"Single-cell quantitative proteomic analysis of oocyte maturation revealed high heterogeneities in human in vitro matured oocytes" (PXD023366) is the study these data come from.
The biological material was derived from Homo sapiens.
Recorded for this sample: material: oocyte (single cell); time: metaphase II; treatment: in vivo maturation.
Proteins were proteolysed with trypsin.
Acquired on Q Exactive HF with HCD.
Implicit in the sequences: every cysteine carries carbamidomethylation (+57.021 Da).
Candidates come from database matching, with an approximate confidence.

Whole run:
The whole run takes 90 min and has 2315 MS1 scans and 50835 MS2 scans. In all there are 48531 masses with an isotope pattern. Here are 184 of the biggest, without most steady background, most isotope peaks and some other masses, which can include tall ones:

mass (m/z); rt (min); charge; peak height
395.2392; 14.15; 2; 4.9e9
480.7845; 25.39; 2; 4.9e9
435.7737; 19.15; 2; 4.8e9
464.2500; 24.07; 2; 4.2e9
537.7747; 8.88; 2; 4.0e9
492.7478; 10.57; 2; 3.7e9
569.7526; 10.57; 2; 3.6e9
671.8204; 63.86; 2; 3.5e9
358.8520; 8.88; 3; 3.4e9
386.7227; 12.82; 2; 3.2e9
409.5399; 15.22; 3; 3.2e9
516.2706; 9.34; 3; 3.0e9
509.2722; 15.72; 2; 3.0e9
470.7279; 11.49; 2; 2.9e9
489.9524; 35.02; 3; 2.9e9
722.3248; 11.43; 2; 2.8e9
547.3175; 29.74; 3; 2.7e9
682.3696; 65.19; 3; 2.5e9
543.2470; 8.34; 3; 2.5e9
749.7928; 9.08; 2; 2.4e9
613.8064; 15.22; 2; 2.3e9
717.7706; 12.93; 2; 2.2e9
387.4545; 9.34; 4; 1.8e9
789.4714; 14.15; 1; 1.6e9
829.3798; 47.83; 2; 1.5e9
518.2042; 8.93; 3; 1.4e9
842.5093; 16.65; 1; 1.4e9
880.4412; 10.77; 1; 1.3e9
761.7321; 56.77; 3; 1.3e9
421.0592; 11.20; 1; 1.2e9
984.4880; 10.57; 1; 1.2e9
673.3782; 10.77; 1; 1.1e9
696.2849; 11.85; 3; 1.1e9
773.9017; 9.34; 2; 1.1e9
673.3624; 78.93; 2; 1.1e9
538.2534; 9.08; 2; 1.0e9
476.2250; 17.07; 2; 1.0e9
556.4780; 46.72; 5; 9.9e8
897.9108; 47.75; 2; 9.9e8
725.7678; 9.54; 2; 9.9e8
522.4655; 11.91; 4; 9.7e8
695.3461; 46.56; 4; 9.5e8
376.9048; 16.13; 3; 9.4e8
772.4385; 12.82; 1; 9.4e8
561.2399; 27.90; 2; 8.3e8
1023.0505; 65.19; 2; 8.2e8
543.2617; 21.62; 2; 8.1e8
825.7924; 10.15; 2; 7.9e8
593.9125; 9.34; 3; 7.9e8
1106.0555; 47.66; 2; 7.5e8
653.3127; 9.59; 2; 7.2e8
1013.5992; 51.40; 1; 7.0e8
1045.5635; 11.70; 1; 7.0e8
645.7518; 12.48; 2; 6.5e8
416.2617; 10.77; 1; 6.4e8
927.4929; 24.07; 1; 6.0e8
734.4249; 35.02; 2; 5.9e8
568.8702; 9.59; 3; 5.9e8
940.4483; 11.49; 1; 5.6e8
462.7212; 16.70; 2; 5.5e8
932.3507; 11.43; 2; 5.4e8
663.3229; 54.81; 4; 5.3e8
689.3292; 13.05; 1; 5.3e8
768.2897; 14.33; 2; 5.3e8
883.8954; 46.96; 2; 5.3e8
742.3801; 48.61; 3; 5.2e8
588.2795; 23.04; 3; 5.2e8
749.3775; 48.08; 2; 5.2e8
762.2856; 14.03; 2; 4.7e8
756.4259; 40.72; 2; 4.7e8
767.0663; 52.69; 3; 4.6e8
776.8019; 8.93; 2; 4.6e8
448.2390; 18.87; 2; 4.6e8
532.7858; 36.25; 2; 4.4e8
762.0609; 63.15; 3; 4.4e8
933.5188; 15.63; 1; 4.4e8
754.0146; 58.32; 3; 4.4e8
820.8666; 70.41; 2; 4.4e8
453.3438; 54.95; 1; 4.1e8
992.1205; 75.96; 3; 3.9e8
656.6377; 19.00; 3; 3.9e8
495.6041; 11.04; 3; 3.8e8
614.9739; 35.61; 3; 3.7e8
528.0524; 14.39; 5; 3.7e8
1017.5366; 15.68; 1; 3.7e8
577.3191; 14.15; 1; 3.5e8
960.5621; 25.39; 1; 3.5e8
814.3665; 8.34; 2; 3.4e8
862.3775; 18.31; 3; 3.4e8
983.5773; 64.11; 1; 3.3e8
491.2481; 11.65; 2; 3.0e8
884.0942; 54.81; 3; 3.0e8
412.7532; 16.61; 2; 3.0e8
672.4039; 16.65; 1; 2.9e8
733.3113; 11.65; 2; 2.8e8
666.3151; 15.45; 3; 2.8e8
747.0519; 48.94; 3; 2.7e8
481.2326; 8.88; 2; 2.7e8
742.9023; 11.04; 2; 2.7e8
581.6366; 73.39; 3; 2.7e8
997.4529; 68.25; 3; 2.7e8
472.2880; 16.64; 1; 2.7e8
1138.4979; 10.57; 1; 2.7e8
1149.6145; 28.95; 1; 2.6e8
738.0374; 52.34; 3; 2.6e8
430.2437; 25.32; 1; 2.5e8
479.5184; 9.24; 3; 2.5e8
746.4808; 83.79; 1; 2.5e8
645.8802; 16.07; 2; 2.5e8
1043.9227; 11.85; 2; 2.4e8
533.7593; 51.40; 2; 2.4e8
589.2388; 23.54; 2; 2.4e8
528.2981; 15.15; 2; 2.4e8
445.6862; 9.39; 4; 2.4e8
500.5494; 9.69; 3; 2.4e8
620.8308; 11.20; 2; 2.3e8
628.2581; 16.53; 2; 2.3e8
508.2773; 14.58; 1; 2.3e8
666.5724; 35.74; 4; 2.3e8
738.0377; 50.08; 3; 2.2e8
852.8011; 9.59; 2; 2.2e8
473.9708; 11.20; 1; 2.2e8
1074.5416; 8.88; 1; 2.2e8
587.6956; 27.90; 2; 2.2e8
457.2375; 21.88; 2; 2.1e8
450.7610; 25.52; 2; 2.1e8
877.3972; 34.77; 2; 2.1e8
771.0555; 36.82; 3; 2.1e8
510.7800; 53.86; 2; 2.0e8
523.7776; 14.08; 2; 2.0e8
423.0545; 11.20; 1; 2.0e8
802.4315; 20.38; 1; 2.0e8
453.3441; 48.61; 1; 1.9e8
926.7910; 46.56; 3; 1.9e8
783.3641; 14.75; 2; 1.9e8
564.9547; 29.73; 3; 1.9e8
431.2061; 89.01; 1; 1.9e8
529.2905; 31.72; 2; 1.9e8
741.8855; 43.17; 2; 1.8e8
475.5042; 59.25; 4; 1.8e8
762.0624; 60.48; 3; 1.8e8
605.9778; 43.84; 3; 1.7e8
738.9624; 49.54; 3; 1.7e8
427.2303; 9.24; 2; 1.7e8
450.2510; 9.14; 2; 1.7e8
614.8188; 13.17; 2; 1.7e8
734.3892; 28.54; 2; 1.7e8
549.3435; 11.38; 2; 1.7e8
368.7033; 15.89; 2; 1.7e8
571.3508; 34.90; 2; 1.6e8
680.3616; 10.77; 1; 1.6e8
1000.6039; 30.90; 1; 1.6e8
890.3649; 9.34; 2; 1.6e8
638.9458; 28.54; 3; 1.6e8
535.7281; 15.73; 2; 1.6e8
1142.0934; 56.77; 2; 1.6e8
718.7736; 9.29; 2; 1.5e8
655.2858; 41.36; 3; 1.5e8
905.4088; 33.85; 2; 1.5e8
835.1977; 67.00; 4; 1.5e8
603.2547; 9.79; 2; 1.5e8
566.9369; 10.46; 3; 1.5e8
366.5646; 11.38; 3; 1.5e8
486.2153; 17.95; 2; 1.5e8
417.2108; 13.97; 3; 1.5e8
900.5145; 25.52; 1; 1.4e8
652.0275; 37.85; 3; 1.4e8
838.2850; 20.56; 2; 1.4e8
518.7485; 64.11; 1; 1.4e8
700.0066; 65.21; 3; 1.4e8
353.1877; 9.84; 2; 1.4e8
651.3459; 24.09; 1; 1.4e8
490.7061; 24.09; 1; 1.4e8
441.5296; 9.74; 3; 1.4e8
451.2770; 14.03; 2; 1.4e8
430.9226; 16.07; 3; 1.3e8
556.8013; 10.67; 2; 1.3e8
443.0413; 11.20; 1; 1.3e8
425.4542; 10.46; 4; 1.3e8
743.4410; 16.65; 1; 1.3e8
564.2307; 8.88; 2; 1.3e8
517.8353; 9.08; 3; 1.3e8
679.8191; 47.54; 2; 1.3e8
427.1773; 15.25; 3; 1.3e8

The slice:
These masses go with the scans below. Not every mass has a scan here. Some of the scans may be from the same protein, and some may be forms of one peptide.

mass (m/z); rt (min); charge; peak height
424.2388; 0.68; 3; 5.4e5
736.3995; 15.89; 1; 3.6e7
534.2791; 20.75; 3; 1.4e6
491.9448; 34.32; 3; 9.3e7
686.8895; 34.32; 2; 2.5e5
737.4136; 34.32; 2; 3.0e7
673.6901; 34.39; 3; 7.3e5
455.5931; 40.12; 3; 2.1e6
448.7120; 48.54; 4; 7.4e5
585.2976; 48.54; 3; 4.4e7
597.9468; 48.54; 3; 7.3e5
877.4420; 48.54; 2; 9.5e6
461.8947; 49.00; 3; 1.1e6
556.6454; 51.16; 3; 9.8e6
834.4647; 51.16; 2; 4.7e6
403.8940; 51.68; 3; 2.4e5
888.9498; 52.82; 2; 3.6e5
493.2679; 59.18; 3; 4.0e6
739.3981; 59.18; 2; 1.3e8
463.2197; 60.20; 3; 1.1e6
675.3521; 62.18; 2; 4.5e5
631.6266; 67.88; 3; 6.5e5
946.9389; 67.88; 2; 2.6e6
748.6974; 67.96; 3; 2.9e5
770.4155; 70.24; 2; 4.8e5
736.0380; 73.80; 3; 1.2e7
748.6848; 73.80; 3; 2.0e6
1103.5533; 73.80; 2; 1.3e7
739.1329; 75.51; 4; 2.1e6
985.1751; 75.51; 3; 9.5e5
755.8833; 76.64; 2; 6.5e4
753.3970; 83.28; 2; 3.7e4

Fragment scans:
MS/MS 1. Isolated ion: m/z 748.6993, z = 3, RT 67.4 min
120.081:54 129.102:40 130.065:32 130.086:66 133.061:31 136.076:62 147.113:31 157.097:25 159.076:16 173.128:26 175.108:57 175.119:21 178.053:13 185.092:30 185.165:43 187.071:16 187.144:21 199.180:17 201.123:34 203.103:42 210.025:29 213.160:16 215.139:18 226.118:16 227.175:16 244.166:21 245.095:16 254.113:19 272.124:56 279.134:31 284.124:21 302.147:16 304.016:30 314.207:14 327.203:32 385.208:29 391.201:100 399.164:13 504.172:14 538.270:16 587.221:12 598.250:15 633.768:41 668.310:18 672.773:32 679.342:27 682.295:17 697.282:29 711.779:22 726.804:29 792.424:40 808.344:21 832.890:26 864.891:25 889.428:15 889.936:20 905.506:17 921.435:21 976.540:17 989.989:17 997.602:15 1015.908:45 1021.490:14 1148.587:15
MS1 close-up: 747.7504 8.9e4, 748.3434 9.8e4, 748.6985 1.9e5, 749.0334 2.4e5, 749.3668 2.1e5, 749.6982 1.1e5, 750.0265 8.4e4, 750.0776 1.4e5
Match: TTSLILDTPQAADLDEFPM[+15.9949]K + a sodium ion in place of a proton (+21.982 Da) (site open) 40%
Peak assignments: 147.113 -> y1; 391.201 -> y3; 538.270 -> y4; 808.344 -> y14^2; 864.891 -> y15^2; 921.435 -> y16^2; 1021.490 -> y18^2; 203.103 -> b2; 129.102 -> y1-H2O; 130.086 -> y1-NH3; 327.203 -> y3-CH4SO; 832.890 -> y15-CH4SO^2; 889.428 -> y16-CH4SO^2; 185.092 -> b2-H2O; 272.124 -> b3-H2O; 385.208 -> b4-H2O; 175.108 -> a2; 314.207 -> internal SLI; 120.081 -> F immonium; 889.936 -> y16-CH4SO^2 13C

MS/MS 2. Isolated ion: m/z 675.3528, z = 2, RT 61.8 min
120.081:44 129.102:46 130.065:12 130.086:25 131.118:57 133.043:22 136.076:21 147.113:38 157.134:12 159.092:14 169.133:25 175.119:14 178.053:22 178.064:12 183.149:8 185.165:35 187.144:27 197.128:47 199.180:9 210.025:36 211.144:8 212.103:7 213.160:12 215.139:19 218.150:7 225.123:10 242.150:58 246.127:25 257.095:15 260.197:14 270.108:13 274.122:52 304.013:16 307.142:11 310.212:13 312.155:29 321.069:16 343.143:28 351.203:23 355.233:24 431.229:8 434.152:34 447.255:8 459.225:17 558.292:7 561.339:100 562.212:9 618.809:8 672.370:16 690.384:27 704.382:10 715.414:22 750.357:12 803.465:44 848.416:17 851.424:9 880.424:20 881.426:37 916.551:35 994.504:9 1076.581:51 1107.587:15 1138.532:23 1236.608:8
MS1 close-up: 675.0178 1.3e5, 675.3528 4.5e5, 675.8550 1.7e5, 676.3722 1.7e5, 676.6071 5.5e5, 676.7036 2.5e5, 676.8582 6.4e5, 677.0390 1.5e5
Match: ICCLLEPLGFK 99%
Peak assignments: 147.113 -> y1; 351.203 -> y3; 561.339 -> y5; 690.384 -> y6; 803.465 -> y7; 916.551 -> y8; 1076.581 -> y9; 1236.608 -> y10; 618.809 -> y10^2; 274.122 -> b2; 434.152 -> b3; 129.102 -> y1-H2O; 130.086 -> y1-NH3; 447.255 -> y4-NH3; 672.370 -> y6-H2O; 246.127 -> a2; 120.081 -> F immonium; 133.043 -> C(cam) immonium

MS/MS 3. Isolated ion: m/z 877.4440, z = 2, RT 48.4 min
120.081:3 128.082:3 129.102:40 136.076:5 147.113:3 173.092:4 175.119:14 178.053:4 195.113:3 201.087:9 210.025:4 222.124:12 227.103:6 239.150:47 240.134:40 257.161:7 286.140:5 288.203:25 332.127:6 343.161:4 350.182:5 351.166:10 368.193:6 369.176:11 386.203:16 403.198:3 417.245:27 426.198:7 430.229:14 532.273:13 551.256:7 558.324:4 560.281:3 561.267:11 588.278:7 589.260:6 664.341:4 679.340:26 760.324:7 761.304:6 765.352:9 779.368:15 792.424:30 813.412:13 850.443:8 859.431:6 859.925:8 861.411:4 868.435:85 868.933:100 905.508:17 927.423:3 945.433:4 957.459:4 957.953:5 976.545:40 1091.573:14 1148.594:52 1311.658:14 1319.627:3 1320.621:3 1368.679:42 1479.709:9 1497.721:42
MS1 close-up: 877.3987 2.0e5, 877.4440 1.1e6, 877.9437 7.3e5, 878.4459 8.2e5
Match: QKEGYGDALLFDELR 99%
Peak assignments: 175.119 -> y1; 288.203 -> y2; 417.245 -> y3; 532.273 -> y4; 679.340 -> y5; 792.424 -> y6; 905.508 -> y7; 976.545 -> y8; 1091.573 -> y9; 1148.594 -> y10; 1311.658 -> y11; 1368.679 -> y12; 1497.721 -> y13; 813.412 -> y14^2; 257.161 -> b2; 386.203 -> b3; 1479.709 -> y13-H2O; 239.150 -> b2-H2O; 240.134 -> b2-NH3; 368.193 -> b3-H2O; 369.176 -> b3-NH3; 426.198 -> b4-NH3; 588.278 -> b5-H2O; 589.260 -> b5-NH3; 760.324 -> b7-H2O; 761.304 -> b7-NH3; 945.433 -> b9-NH3; 1319.627 -> b12-H2O; 1320.621 -> b12-NH3; 868.435 -> parent-H2O^2; 868.933 -> parent-NH3^2; 120.081 -> F immonium; 136.076 -> Y immonium

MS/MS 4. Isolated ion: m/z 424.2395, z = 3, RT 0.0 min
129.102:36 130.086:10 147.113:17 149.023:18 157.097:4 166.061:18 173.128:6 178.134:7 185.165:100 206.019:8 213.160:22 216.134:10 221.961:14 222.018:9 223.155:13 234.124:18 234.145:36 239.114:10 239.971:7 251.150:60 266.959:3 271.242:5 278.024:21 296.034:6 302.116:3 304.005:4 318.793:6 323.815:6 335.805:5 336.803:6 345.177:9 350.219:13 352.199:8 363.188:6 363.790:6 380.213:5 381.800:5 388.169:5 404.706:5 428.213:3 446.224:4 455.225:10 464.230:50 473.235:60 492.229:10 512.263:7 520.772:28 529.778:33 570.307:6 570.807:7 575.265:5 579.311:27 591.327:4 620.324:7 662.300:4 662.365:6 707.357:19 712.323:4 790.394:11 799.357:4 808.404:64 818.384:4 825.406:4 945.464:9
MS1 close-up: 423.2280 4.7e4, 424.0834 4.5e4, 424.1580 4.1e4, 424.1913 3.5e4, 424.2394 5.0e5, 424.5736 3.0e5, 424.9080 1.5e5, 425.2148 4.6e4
Match: LVLHTSKEESK 99%
Peak assignments: 147.113 -> y1; 234.145 -> y2; 363.188 -> y3; 492.229 -> y4; 620.324 -> y5; 707.357 -> y6; 808.404 -> y7; 404.706 -> y7^2; 945.464 -> y8; 473.235 -> y8^2; 529.778 -> y9^2; 579.311 -> y10^2; 213.160 -> b2; 129.102 -> y1-H2O; 130.086 -> y1-NH3; 216.134 -> y2-H2O; 345.177 -> y3-H2O; 790.394 -> y7-H2O; 464.230 -> y8-H2O^2; 520.772 -> y9-H2O^2; 570.307 -> y10-H2O^2; 185.165 -> a2; 223.155 -> internal LH-CO; 239.114 -> internal HT; 251.150 -> internal LH; 350.219 -> internal VLH; 352.199 -> internal LHT; 446.224 -> internal TSKE; 570.807 -> y10-H2O^2 13C

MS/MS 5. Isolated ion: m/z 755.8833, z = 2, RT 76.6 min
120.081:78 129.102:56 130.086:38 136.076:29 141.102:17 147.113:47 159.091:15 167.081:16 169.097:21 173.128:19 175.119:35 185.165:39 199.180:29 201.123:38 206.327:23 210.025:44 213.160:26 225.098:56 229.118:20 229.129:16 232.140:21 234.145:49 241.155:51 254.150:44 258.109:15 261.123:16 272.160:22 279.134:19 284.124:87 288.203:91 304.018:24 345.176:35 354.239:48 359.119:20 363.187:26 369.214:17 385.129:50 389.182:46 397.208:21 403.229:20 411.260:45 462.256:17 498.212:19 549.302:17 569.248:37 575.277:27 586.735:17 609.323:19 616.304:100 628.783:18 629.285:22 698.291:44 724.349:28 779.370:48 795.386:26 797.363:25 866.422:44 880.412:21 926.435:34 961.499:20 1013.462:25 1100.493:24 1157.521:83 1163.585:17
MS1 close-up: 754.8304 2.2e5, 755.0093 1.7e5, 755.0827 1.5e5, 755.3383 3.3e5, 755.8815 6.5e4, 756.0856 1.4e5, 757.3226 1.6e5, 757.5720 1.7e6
Match: [+27.9949]-VLIGSSFYPSAEGR 90%
Peak assignments: 175.119 -> y1; 232.140 -> y2; 616.304 -> y6; 779.370 -> y7; 926.435 -> y8; 1013.462 -> y9; 1100.493 -> y10; 1157.521 -> y11; 241.155 -> b2; 354.239 -> b3; 411.260 -> b4; 213.160 -> a2; 258.109 -> internal AEG; 345.176 -> internal IGSS; 120.081 -> F immonium; 136.076 -> Y immonium

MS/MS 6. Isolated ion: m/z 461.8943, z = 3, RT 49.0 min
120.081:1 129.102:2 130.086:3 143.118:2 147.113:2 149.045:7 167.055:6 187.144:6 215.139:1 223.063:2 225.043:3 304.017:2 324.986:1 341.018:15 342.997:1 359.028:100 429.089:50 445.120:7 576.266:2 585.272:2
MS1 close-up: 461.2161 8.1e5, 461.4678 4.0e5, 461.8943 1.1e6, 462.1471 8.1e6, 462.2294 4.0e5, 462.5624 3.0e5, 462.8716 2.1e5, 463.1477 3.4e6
Match: TIDQLLADESLK with a calcium ion in place of two protons (+37.947 Da) (unlocalised) 40%
Peak assignments: 147.113 -> y1; 585.272 -> y10^2; 215.139 -> b2; 129.102 -> y1-H2O; 130.086 -> y1-NH3; 576.266 -> y10-H2O^2; 187.144 -> a2

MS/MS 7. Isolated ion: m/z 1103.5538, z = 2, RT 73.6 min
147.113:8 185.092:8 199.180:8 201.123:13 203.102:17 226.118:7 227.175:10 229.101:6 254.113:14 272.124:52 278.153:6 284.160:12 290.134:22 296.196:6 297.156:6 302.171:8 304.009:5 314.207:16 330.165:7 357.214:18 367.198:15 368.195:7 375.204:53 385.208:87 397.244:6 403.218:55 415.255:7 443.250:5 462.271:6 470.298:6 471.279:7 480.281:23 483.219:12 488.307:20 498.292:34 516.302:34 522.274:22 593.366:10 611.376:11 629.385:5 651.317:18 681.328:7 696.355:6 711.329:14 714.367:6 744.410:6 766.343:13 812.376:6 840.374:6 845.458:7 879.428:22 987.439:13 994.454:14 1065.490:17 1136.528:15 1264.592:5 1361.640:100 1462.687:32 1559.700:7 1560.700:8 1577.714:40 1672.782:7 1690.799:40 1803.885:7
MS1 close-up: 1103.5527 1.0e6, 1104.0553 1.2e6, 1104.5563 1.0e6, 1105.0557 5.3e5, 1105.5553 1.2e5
Match: TTSLILDTPQAADLDEFPMK 99%
Peak assignments: 147.113 -> y1; 278.153 -> y2; 375.204 -> y3; 522.274 -> y4; 651.317 -> y5; 766.343 -> y6; 879.428 -> y7; 994.454 -> y8; 1065.490 -> y9; 1136.528 -> y10; 1264.592 -> y11; 1361.640 -> y12; 681.328 -> y12^2; 1462.687 -> y13; 1577.714 -> y14; 1690.799 -> y15; 1803.885 -> y16; 203.102 -> b2; 290.134 -> b3; 403.218 -> b4; 516.302 -> b5; 629.385 -> b6; 744.410 -> b7; 845.458 -> b8; 1559.700 -> y14-H2O; 1560.700 -> y14-NH3; 1672.782 -> y15-H2O; 185.092 -> b2-H2O; 272.124 -> b3-H2O; 385.208 -> b4-H2O; 498.292 -> b5-H2O; 611.376 -> b6-H2O; 488.307 -> a5; 199.180 -> internal LI-CO; 201.123 -> internal SL; 226.118 -> internal PQ; 227.175 -> internal LI; 229.101 -> internal PM; 284.160 -> internal TSL-H2O; 296.196 -> internal SLI-H2O; 297.156 -> internal PQA; 302.171 -> internal TSL; 314.207 -> internal SLI; 330.165 -> internal LDT; 368.195 -> internal PQAA; 415.255 -> internal TSLI; 443.250 -> internal ILDT; 483.219 -> internal PQAAD

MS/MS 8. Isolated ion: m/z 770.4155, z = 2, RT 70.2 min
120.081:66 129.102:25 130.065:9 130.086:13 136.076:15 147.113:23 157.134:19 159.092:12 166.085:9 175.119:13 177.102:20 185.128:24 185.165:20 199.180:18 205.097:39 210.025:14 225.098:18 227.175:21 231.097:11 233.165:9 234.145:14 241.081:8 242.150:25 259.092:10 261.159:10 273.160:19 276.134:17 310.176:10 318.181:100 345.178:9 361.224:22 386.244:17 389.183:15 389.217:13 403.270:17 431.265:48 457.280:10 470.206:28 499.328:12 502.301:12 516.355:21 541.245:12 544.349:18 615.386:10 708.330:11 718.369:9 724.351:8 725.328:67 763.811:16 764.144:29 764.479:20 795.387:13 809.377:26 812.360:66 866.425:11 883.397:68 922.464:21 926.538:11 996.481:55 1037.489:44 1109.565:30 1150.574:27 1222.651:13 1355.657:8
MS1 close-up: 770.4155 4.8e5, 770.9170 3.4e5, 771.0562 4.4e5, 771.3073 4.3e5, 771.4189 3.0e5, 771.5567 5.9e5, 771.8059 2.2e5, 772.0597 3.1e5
Match: GFLLLLASPSACYK 99%
Peak assignments: 147.113 -> y1; 310.176 -> y2; 470.206 -> y3; 541.245 -> y4; 725.328 -> y6; 812.360 -> y7; 883.397 -> y8; 996.481 -> y9; 1109.565 -> y10; 1222.651 -> y11; 205.097 -> b2; 318.181 -> b3; 431.265 -> b4; 544.349 -> b5; 129.102 -> y1-H2O; 130.086 -> y1-NH3; 177.102 -> a2; 403.270 -> a4; 516.355 -> a5; 157.134 -> internal LA-CO; 185.128 -> internal LA; 199.180 -> internal LL-CO; 227.175 -> internal LL; 233.165 -> internal FL-CO; 261.159 -> internal FL; 120.081 -> F immonium; 136.076 -> Y immonium

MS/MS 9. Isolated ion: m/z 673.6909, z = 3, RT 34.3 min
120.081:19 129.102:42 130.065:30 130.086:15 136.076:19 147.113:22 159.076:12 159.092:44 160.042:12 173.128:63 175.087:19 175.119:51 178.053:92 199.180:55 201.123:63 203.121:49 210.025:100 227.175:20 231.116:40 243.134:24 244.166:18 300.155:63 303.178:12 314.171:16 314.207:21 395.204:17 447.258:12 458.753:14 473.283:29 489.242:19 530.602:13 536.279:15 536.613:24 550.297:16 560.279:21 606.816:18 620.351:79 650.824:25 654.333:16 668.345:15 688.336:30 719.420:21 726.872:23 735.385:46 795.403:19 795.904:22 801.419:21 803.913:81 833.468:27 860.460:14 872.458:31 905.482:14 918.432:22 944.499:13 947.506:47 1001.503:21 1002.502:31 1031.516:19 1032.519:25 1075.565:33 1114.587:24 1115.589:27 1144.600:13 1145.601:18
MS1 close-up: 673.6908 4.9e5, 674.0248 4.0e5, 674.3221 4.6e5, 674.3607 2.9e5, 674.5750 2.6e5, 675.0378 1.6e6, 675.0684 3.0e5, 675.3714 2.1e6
Match: ADIIHGSLHQNNVFALNR 99%
Peak assignments: 175.119 -> y1; 473.283 -> y4; 620.351 -> y5; 719.420 -> y6; 833.468 -> y7; 947.506 -> y8; 1075.565 -> y9; 606.816 -> y10^2; 735.385 -> y13^2; 803.913 -> y14^2; 860.460 -> y15^2; 300.155 -> b3; 550.297 -> b5; 944.499 -> b9; 650.824 -> b12^2; 726.872 -> y13-NH3^2; 795.403 -> y14-NH3^2; 159.076 -> a2; 395.204 -> internal IHGS; 120.081 -> F immonium; 795.904 -> y14-NH3^2 13C
Probably mixed in: TVIIEQSWGSPK (2+), giving 147.113 -> y1; 201.123 -> b2; 244.166 -> y2; 314.207 -> b3; 918.432 -> y8; 1031.516 -> y9; 1144.600 -> y10

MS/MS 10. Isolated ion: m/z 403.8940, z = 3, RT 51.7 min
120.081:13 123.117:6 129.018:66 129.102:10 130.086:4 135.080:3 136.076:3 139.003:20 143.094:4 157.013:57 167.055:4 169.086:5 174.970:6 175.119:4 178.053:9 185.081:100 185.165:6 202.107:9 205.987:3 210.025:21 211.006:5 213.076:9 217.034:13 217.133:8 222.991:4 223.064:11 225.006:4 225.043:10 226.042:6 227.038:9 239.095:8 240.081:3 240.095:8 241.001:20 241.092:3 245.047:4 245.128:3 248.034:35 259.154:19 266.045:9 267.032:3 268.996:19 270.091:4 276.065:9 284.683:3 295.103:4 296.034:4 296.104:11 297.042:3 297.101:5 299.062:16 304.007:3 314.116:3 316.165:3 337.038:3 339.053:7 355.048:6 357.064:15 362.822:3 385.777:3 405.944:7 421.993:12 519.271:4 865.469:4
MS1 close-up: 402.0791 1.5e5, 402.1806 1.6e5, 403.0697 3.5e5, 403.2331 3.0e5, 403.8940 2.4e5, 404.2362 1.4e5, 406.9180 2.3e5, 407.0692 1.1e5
Match: VPFAFKWWK with an M+1 precursor 30%
Peak assignments: 519.271 -> y3; 865.469 -> y6; 129.102 -> y1-H2O; 130.086 -> y1-NH3; 316.165 -> y2-NH3; 120.081 -> F immonium

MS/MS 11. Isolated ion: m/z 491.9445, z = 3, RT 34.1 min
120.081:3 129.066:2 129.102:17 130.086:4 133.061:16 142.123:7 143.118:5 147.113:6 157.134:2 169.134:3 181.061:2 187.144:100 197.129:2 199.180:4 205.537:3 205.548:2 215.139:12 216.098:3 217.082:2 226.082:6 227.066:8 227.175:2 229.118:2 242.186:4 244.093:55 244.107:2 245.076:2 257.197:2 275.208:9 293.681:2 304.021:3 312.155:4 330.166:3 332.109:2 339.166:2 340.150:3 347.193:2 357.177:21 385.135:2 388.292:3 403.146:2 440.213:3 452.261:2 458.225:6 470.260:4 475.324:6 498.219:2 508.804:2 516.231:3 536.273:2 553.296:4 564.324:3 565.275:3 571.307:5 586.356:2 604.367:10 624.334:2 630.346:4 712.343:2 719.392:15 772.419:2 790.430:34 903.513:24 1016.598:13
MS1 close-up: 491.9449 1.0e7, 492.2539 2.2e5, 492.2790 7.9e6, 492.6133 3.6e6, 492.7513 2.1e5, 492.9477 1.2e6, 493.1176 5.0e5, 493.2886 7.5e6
Match: TIDQLLADESLKK 99%
Peak assignments: 147.113 -> y1; 275.208 -> y2; 388.292 -> y3; 475.324 -> y4; 604.367 -> y5; 719.392 -> y6; 790.430 -> y7; 903.513 -> y8; 452.261 -> y8^2; 1016.598 -> y9; 508.804 -> y9^2; 630.346 -> y11^2; 215.139 -> b2; 330.166 -> b3; 458.225 -> b4; 571.307 -> b5; 129.102 -> y1-H2O; 130.086 -> y1-NH3; 257.197 -> y2-H2O; 586.356 -> y5-H2O; 293.681 -> y5-H2O^2; 772.419 -> y7-H2O; 564.324 -> y10-NH3^2; 197.129 -> b2-H2O; 312.155 -> b3-H2O; 440.213 -> b4-H2O; 553.296 -> b5-H2O; 187.144 -> a2; 199.180 -> internal LL-CO; 216.098 -> internal DQ-CO; 217.082 -> internal ES; 227.066 -> internal DE-H2O; 227.175 -> internal LL; 229.118 -> internal ID; 242.186 -> internal LK; 244.093 -> internal DQ; 245.076 -> internal DE; 332.109 -> internal DES; 357.177 -> internal IDQ; 403.146 -> internal ADES; 470.260 -> internal IDQL

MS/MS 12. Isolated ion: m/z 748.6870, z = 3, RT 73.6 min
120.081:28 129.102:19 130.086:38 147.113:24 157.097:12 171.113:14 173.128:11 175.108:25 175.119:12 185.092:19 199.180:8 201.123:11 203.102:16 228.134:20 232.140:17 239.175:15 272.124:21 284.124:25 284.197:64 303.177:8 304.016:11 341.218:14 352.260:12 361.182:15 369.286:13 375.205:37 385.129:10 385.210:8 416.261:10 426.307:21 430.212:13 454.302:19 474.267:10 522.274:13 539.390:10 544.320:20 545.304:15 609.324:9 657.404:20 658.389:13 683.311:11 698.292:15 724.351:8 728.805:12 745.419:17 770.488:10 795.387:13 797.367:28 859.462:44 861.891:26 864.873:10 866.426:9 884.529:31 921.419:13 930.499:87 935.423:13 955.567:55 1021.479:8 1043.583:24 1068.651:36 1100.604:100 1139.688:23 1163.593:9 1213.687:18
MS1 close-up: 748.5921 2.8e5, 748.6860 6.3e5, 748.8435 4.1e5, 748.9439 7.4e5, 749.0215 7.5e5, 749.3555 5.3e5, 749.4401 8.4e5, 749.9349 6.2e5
Match: TTSLILDTPQAADLDEFPMK with a calcium ion in place of two protons (+37.947 Da); the site is not settled 40%
Peak assignments: 147.113 -> y1; 375.205 -> y3; 522.274 -> y4; 864.873 -> y15^2; 921.419 -> y16^2; 1021.479 -> y18^2; 203.102 -> b2; 129.102 -> y1-H2O; 130.086 -> y1-NH3; 185.092 -> b2-H2O; 272.124 -> b3-H2O; 385.210 -> b4-H2O; 175.108 -> a2; 120.081 -> F immonium

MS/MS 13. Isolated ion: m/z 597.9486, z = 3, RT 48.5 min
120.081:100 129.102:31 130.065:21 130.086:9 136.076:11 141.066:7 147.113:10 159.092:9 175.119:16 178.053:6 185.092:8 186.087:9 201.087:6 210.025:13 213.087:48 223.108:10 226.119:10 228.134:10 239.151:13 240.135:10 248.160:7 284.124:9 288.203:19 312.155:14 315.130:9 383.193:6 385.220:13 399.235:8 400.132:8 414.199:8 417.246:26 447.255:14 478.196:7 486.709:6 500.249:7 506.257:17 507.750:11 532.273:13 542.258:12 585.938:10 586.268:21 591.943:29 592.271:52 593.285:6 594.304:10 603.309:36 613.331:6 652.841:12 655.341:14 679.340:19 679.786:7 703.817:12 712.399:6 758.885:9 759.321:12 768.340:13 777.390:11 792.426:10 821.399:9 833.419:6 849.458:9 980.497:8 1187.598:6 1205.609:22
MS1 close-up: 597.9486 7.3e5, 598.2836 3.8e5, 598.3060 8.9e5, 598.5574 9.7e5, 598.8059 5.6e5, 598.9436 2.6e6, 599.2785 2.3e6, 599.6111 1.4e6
Against scan 3, this peptide measures about 37.95 Da heavier. The peaks in common include scan 3's y1, y2, y3, y4, y5 and y6.
Match: QKEGYGDALLFDELR with a potassium ion in place of a proton (+37.956 Da) (unlocalised) 90%
Peak assignments: 175.119 -> y1; 288.203 -> y2; 417.246 -> y3; 532.273 -> y4; 679.340 -> y5; 792.426 -> y6; 703.817 -> y12^2; 768.340 -> y13^2; 399.235 -> y3-H2O; 239.151 -> b2-H2O; 240.135 -> b2-NH3; 120.081 -> b2-H2O^2; 185.092 -> b3-NH3^2; 679.786 -> b12-NH3^2; 591.943 -> parent-H2O^3; 592.271 -> parent-NH3^3; 136.076 -> Y immonium

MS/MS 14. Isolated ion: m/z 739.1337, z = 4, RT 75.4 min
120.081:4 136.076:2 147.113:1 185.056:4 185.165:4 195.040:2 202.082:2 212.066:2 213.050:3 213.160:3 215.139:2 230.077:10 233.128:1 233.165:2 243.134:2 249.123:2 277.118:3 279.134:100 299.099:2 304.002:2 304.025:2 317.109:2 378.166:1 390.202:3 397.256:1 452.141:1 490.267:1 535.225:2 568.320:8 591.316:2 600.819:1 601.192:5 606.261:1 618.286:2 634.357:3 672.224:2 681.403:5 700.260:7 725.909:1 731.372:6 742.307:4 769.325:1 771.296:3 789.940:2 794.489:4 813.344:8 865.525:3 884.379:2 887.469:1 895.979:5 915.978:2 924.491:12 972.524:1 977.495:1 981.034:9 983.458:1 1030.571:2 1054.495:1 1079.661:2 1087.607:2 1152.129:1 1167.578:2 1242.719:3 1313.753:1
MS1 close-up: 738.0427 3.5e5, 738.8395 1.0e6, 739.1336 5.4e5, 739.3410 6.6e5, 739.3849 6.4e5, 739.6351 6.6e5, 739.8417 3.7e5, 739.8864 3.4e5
Match: DNSSTFELVLGPDQHAYTLALLGNHLK 99%
Peak assignments: 147.113 -> y1; 397.256 -> y3; 568.320 -> y5; 681.403 -> y6; 794.489 -> y7; 865.525 -> y8; 1079.661 -> y10; 1242.719 -> y11; 1313.753 -> y12; 725.909 -> y13^2; 789.940 -> y14^2; 895.979 -> y16^2; 924.491 -> y17^2; 981.034 -> y18^2; 1030.571 -> y19^2; 230.077 -> b2; 317.109 -> b3; 887.469 -> y16-NH3^2; 915.978 -> y17-NH3^2; 972.524 -> y18-NH3^2; 212.066 -> b2-H2O; 213.050 -> b2-NH3; 299.099 -> b3-H2O; 202.082 -> a2; 378.166 -> internal TFE; 390.202 -> internal FEL; 120.081 -> F immonium; 136.076 -> Y immonium

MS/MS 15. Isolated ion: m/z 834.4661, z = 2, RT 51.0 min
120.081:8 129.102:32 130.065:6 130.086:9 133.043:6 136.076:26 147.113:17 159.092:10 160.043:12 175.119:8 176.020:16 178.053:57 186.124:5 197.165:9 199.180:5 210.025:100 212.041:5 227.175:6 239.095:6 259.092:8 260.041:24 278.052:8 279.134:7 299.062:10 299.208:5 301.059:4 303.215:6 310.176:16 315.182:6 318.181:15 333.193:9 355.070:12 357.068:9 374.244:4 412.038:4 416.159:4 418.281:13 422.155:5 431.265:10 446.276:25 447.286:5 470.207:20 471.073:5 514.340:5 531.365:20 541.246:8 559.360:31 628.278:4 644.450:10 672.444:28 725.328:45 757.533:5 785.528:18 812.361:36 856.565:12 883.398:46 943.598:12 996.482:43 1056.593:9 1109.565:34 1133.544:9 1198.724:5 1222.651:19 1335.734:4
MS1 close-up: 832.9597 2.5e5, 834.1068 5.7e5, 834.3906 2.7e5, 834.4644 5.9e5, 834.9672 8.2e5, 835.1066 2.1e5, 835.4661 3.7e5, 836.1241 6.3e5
Compared with scan 8, this peptide measures about 128.10 Da heavier. The peaks in common include scan 8's y3, y4, y6, y7, y8, y9, y10 and y11. Shifted by that mass: scan 8's b2 to 333.193 (b3 here), b3 to 446.276 (b4 here), b4 to 559.360 (b5 here), b5 to 672.444 (b6 here).
Match: KGFLLLLASPSACYK 99%
Peak assignments: 147.113 -> y1; 310.176 -> y2; 470.207 -> y3; 541.246 -> y4; 628.278 -> y5; 725.328 -> y6; 812.361 -> y7; 883.398 -> y8; 996.482 -> y9; 1109.565 -> y10; 1222.651 -> y11; 1335.734 -> y12; 186.124 -> b2; 333.193 -> b3; 446.276 -> b4; 559.360 -> b5; 672.444 -> b6; 785.528 -> b7; 856.565 -> b8; 943.598 -> b9; 1198.724 -> b12; 129.102 -> y1-H2O; 130.086 -> y1-NH3; 315.182 -> b3-H2O; 418.281 -> a4; 531.365 -> a5; 644.450 -> a6; 757.533 -> a7; 199.180 -> internal LL-CO; 227.175 -> internal LL; 318.181 -> internal GFL; 374.244 -> internal FLL; 416.159 -> internal PSAC; 431.265 -> internal GFLL; 120.081 -> F immonium; 133.043 -> C(cam) immonium; 136.076 -> Y immonium

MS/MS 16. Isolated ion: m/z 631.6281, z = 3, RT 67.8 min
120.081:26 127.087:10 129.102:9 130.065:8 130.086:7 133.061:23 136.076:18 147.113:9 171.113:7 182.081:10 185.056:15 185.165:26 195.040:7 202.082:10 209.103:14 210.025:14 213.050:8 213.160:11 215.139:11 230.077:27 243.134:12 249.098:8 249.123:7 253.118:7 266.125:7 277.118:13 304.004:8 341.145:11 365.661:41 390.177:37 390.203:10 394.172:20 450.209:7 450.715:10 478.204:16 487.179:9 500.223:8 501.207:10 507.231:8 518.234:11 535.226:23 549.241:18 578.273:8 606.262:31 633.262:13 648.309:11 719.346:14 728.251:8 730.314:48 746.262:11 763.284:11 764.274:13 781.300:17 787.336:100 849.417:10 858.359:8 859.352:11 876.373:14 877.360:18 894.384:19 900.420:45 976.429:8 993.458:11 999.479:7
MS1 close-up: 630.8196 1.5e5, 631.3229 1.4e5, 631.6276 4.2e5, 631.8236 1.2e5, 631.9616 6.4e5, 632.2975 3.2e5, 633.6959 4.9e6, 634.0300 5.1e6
Compared with scan 14, the neutral mass is about 1060.64 Da lighter. Recurring here: scan 14's b2. Shifted by that mass, divided by the ion's charge: scan 14's y11 to 182.081 (y1 here), y16^2 to 365.661 (y6^2 here), y17^2 to 394.172 (y7^2 here), y18^2 to 450.715 (y8^2 here).
Match: DNSSTFELVLGPDQHAY 99%
Peak assignments: 182.081 -> y1; 253.118 -> y2; 390.177 -> y3; 518.234 -> y4; 633.262 -> y5; 730.314 -> y6; 365.661 -> y6^2; 787.336 -> y7; 394.172 -> y7^2; 900.420 -> y8; 450.715 -> y8^2; 230.077 -> b2; 781.300 -> b7; 894.384 -> b8; 993.458 -> b9; 500.223 -> y4-H2O; 501.207 -> y4-NH3; 213.050 -> b2-NH3; 487.179 -> b5-H2O; 763.284 -> b7-H2O; 764.274 -> b7-NH3; 876.373 -> b8-H2O; 877.360 -> b8-NH3; 976.429 -> b9-NH3; 202.082 -> a2; 171.113 -> internal LG; 185.165 -> internal LV-CO; 209.103 -> internal HA; 213.160 -> internal LV; 215.139 -> internal EL-CO; 243.134 -> internal EL; 249.123 -> internal TF; 266.125 -> internal QH; 277.118 -> internal FE; 341.145 -> internal PDQ; 390.203 -> internal FEL; 478.204 -> internal PDQH; 549.241 -> internal PDQHA; 120.081 -> F immonium; 136.076 -> Y immonium

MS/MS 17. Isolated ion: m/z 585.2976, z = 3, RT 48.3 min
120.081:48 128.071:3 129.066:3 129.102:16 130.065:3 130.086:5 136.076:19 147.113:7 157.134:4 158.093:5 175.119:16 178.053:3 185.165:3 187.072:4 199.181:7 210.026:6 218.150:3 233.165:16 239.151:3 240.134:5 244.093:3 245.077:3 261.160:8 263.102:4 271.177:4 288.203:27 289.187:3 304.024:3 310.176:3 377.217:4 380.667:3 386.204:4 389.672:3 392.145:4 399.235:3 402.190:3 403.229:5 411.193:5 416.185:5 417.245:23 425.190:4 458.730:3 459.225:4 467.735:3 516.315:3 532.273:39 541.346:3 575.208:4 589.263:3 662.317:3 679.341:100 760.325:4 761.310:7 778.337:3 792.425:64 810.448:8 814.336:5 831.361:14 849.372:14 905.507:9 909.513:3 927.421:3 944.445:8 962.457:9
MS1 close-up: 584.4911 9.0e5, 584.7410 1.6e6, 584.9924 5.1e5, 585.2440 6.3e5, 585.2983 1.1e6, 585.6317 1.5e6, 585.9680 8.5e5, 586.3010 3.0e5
The same neutral mass as scan 3, in a different charge state and at about the same time. Recurring here: scan 3's b3, y1, y2, y3, y4, y5, y6 and y7.
Match: QKEGYGDALLFDELR 99%
Peak assignments: 175.119 -> y1; 288.203 -> y2; 417.245 -> y3; 532.273 -> y4; 679.341 -> y5; 792.425 -> y6; 905.507 -> y7; 386.204 -> b3; 778.337 -> b7; 389.672 -> b7^2; 849.372 -> b8; 425.190 -> b8^2; 962.457 -> b9; 158.093 -> y1-NH3; 271.177 -> y2-NH3; 399.235 -> y3-H2O; 662.317 -> y5-NH3; 239.151 -> b2-H2O; 240.134 -> b2-NH3; 120.081 -> b2-H2O^2; 589.263 -> b5-NH3; 760.325 -> b7-H2O; 761.310 -> b7-NH3; 380.667 -> b7-H2O^2; 831.361 -> b8-H2O; 416.185 -> b8-H2O^2; 944.445 -> b9-H2O; 187.072 -> internal EG; 233.165 -> internal LF-CO; 244.093 -> internal GDA; 245.077 -> internal DE; 261.160 -> internal LF; 263.102 -> internal FD; 392.145 -> internal FDE; 136.076 -> Y immonium

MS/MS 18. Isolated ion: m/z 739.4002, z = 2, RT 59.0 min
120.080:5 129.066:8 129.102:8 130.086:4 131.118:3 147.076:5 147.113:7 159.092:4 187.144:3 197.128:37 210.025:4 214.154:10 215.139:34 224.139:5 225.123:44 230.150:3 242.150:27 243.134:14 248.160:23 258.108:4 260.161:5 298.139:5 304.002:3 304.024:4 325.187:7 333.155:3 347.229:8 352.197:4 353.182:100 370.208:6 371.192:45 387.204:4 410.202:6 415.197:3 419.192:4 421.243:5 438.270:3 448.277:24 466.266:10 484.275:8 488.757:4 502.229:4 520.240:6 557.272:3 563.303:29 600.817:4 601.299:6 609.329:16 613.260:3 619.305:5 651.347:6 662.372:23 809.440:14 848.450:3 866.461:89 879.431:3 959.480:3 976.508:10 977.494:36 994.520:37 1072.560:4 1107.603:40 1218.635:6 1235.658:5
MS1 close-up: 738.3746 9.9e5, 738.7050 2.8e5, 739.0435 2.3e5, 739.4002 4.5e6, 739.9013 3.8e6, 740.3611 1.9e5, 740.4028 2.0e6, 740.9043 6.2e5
Match: ELQLQGFVDTVTK 99%
Peak assignments: 147.113 -> y1; 248.160 -> y2; 347.229 -> y3; 448.277 -> y4; 563.303 -> y5; 662.372 -> y6; 809.440 -> y7; 866.461 -> y8; 994.520 -> y9; 1107.603 -> y10; 1235.658 -> y11; 243.134 -> b2; 371.192 -> b3; 484.275 -> b4; 129.102 -> y1-H2O; 130.086 -> y1-NH3; 230.150 -> y2-H2O; 848.450 -> y8-H2O; 976.508 -> y9-H2O; 977.494 -> y9-NH3; 488.757 -> y9-H2O^2; 1218.635 -> y11-NH3; 609.329 -> y11-H2O^2; 225.123 -> b2-H2O; 353.182 -> b3-H2O; 466.266 -> b4-H2O; 651.347 -> b6-H2O; 215.139 -> a2; 214.154 -> internal LQ-CO; 242.150 -> internal LQ; 333.155 -> internal QGF; 370.208 -> internal QLQ; 419.192 -> internal GFVD; 120.080 -> F immonium

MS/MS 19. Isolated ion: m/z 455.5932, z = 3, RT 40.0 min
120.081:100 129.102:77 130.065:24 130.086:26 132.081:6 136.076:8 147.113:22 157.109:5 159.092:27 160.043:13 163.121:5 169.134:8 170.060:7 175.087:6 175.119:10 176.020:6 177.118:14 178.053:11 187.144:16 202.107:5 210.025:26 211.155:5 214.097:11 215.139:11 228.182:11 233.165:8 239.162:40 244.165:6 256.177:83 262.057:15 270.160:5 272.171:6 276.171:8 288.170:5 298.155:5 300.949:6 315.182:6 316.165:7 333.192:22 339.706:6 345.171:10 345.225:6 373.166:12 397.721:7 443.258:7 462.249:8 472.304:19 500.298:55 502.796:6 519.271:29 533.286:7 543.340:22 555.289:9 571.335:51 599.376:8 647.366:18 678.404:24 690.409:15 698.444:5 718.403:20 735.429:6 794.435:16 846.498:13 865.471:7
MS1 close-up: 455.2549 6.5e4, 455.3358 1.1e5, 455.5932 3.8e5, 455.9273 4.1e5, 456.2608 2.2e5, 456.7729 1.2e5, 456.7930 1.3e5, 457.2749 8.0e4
Match: RVPFAFKWWK 99%
Peak assignments: 147.113 -> y1; 333.192 -> y2; 519.271 -> y3; 647.366 -> y4; 794.435 -> y5; 397.721 -> y5^2; 865.471 -> y6; 256.177 -> b2; 177.118 -> b3^2; 500.298 -> b4; 571.335 -> b5; 718.403 -> b6; 846.498 -> b7; 129.102 -> y1-H2O; 130.086 -> y1-NH3; 315.182 -> y2-H2O; 316.165 -> y2-NH3; 120.081 -> b2-NH3^2; 228.182 -> a2; 472.304 -> a4; 543.340 -> a5; 690.409 -> a6; 276.171 -> internal FK; 345.171 -> internal WW-CO; 373.166 -> internal WW; 462.249 -> internal FKW; 533.286 -> internal AFKW; 159.092 -> W immonium

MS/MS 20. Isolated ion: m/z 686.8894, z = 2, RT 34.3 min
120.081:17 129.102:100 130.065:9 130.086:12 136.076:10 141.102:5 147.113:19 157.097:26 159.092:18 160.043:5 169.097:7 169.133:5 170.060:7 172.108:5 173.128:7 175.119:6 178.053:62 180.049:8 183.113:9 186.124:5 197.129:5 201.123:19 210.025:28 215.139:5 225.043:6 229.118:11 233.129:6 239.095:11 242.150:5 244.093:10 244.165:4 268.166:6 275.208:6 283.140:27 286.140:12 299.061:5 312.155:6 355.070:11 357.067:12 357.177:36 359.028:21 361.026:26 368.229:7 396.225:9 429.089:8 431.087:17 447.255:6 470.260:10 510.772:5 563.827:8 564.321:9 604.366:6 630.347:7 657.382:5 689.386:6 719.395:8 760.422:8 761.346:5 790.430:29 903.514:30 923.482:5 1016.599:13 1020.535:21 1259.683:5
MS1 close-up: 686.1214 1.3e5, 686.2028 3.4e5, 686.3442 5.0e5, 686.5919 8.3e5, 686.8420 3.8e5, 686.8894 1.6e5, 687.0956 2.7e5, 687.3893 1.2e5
Against scan 11, the neutral mass is about 101.05 Da lighter. The two peak together, so the shorter may have broken off the longer in the ion source. Shared peaks include that scan's y1, y2, y5, y6, y7, y8, y9 and y11^2. Moved by the same mass: that scan's b3 to 229.118 (b2 here), b4 to 357.177 (b3 here), b5 to 470.260 (b4 here).
Match: IDQLLADESLKK 99%
Peak assignments: 147.113 -> y1; 275.208 -> y2; 604.366 -> y5; 719.395 -> y6; 790.430 -> y7; 903.514 -> y8; 1016.599 -> y9; 1259.683 -> y11; 630.347 -> y11^2; 229.118 -> b2; 357.177 -> b3; 470.260 -> b4; 129.102 -> y1-H2O; 130.086 -> y1-NH3; 563.827 -> y10-H2O^2; 564.321 -> y10-NH3^2; 201.123 -> a2

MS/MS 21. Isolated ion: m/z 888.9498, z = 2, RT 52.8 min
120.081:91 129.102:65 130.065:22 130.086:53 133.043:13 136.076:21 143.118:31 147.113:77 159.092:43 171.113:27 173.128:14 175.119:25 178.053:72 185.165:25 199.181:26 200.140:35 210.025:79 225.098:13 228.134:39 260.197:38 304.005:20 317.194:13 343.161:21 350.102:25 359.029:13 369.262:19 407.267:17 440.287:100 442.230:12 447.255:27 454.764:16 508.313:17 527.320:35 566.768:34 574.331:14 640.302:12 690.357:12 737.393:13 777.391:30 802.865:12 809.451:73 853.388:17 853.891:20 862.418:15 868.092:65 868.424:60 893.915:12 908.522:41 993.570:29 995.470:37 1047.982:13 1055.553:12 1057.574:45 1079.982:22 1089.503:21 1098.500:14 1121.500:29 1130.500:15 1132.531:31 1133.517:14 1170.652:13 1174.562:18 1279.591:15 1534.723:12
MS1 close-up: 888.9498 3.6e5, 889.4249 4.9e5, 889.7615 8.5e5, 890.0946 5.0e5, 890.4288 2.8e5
Match: VASM[+15.9949]DSIGNLM[+15.9949]VSPPVK 90%
Peak assignments: 147.113 -> y1; 440.287 -> y4; 527.320 -> y5; 1057.574 -> y10; 1170.652 -> y11; 171.113 -> b2; 129.102 -> y1-H2O; 130.086 -> y1-NH3; 993.570 -> y10-CH4SO; 143.118 -> a2; 350.102 -> internal SM[+15.9949]D

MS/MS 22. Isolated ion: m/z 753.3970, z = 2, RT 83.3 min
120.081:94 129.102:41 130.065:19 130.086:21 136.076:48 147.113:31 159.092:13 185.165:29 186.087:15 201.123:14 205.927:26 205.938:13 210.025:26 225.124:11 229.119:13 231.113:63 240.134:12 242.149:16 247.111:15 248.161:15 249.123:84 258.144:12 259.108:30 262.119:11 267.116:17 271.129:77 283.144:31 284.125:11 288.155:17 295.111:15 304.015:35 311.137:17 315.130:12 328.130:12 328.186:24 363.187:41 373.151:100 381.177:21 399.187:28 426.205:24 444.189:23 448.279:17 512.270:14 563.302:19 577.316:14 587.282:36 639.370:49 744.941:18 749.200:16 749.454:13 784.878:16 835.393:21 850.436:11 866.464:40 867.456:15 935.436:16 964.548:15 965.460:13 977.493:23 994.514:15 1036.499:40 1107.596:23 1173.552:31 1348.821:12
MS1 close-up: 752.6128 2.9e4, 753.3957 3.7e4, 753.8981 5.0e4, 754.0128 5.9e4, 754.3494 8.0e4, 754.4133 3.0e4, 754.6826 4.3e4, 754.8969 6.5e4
Compared with scan 18, this peptide measures about 27.99 Da heavier. Shared peaks include scan 18's y1, y2, y4, y5, y8, y9 and y10. Moved by the same mass: that scan's b2 to 271.129, b3 to 399.187, b4 to 512.270.
Match: [+27.9949]-ELQLQGFVDTVTK 85%
Peak assignments: 147.113 -> y1; 248.161 -> y2; 448.279 -> y4; 563.302 -> y5; 866.464 -> y8; 994.514 -> y9; 1107.596 -> y10; 271.129 -> b2; 399.187 -> b3; 512.270 -> b4; 129.102 -> y1-H2O; 130.086 -> y1-NH3; 977.493 -> y9-NH3; 381.177 -> b3-H2O; 120.081 -> F immonium

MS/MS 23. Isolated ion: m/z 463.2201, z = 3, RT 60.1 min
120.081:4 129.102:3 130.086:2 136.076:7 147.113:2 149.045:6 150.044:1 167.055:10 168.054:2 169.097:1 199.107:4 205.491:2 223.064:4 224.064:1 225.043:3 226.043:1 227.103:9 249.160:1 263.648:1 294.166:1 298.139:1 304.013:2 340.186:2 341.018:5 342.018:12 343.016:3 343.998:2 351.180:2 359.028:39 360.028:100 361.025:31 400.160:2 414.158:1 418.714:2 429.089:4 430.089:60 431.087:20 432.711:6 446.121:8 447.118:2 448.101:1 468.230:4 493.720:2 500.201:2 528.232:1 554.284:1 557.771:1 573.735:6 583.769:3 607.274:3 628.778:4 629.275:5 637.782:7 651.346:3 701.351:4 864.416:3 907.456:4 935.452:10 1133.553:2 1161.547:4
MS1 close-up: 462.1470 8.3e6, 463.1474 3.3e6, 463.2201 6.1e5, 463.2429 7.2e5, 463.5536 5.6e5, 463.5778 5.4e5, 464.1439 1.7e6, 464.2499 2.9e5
Match: ICCLLEPLGFK with a calcium ion in place of two protons (+37.947 Da); the site is not settled 30%
Peak assignments: 147.113 -> y1; 557.771 -> y9^2; 637.782 -> y10^2; 129.102 -> y1-H2O; 130.086 -> y1-NH3; 628.778 -> y10-H2O^2; 629.275 -> y10-NH3^2; 120.081 -> F immonium

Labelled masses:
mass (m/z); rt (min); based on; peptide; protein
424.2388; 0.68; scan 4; LVLHTSKEESK; PADI6
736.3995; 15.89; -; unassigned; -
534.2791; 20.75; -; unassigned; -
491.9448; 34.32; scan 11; TIDQLLADESLKK; PADI6
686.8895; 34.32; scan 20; IDQLLADESLKK; PADI6
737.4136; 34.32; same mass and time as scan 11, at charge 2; TIDQLLADESLKK; PADI6
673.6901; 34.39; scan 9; ADIIHGSLHQNNVFALNR; STK31
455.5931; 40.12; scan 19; RVPFAFKWWK; PADI6
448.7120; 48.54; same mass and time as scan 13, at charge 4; QKEGYGDALLFDELR with a potassium ion in place of a proton (+37.956 Da); the site is not settled; PADI6
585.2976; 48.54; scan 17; QKEGYGDALLFDELR; PADI6
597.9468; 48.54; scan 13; QKEGYGDALLFDELR with a potassium ion in place of a proton (+37.956 Da) (unlocalised); PADI6
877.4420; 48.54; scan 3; QKEGYGDALLFDELR; PADI6
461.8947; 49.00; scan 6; TIDQLLADESLK with a calcium ion in place of two protons (+37.947 Da) (unlocalised) (only a guess); PADI6, if the peptide is right
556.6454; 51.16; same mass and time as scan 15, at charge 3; KGFLLLLASPSACYK; PADI6
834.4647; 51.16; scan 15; KGFLLLLASPSACYK; PADI6
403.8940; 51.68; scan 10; VPFAFKWWK with an M+1 precursor (only a guess); PADI6, if the peptide is right
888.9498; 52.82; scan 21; VASM[+15.9949]DSIGNLM[+15.9949]VSPPVK; PADI6
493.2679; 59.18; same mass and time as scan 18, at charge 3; ELQLQGFVDTVTK; PADI6
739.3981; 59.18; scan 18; ELQLQGFVDTVTK; PADI6
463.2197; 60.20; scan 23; ICCLLEPLGFK with a calcium ion in place of two protons (+37.947 Da); the site is not settled (only a guess); PADI6, if the peptide is right
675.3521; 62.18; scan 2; ICCLLEPLGFK; PADI6
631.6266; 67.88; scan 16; DNSSTFELVLGPDQHAY; PADI6
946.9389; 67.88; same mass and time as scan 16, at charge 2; DNSSTFELVLGPDQHAY; PADI6
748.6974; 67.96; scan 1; TTSLILDTPQAADLDEFPM[+15.9949]K, carrying a sodium ion in place of a proton (+21.982 Da) at an undetermined site (only a guess); PADI6, if the peptide is right
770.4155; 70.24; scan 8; GFLLLLASPSACYK; PADI6
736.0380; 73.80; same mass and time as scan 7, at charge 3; TTSLILDTPQAADLDEFPMK; PADI6
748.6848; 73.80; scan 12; TTSLILDTPQAADLDEFPMK with a calcium ion in place of two protons (+37.947 Da) (unlocalised) (only a guess); PADI6, if the peptide is right
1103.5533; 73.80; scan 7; TTSLILDTPQAADLDEFPMK; PADI6
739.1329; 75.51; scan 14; DNSSTFELVLGPDQHAYTLALLGNHLK; PADI6
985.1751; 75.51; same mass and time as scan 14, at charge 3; DNSSTFELVLGPDQHAYTLALLGNHLK; PADI6
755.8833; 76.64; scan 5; [+27.9949]-VLIGSSFYPSAEGR; PADI6
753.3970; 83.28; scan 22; [+27.9949]-ELQLQGFVDTVTK; PADI6

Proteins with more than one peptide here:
- Scans 2, 3, 4, 5, 7, 8, 11, 13, 14, 15, 16, 17, 18, 19, 20, 21 and 22: 14 peptides of Inactive protein-arginine deiminase type-6 (PADI6, Q6TGC4). These scans cover residues 208-218, 228-254, 322-334, 372-391, 410-426, 437-450, 498-512, 518-532, 545-557, 647-657 and 682-691 of its 694 residues. Scans 1, 6, 10, 12 and 23 may belong here too.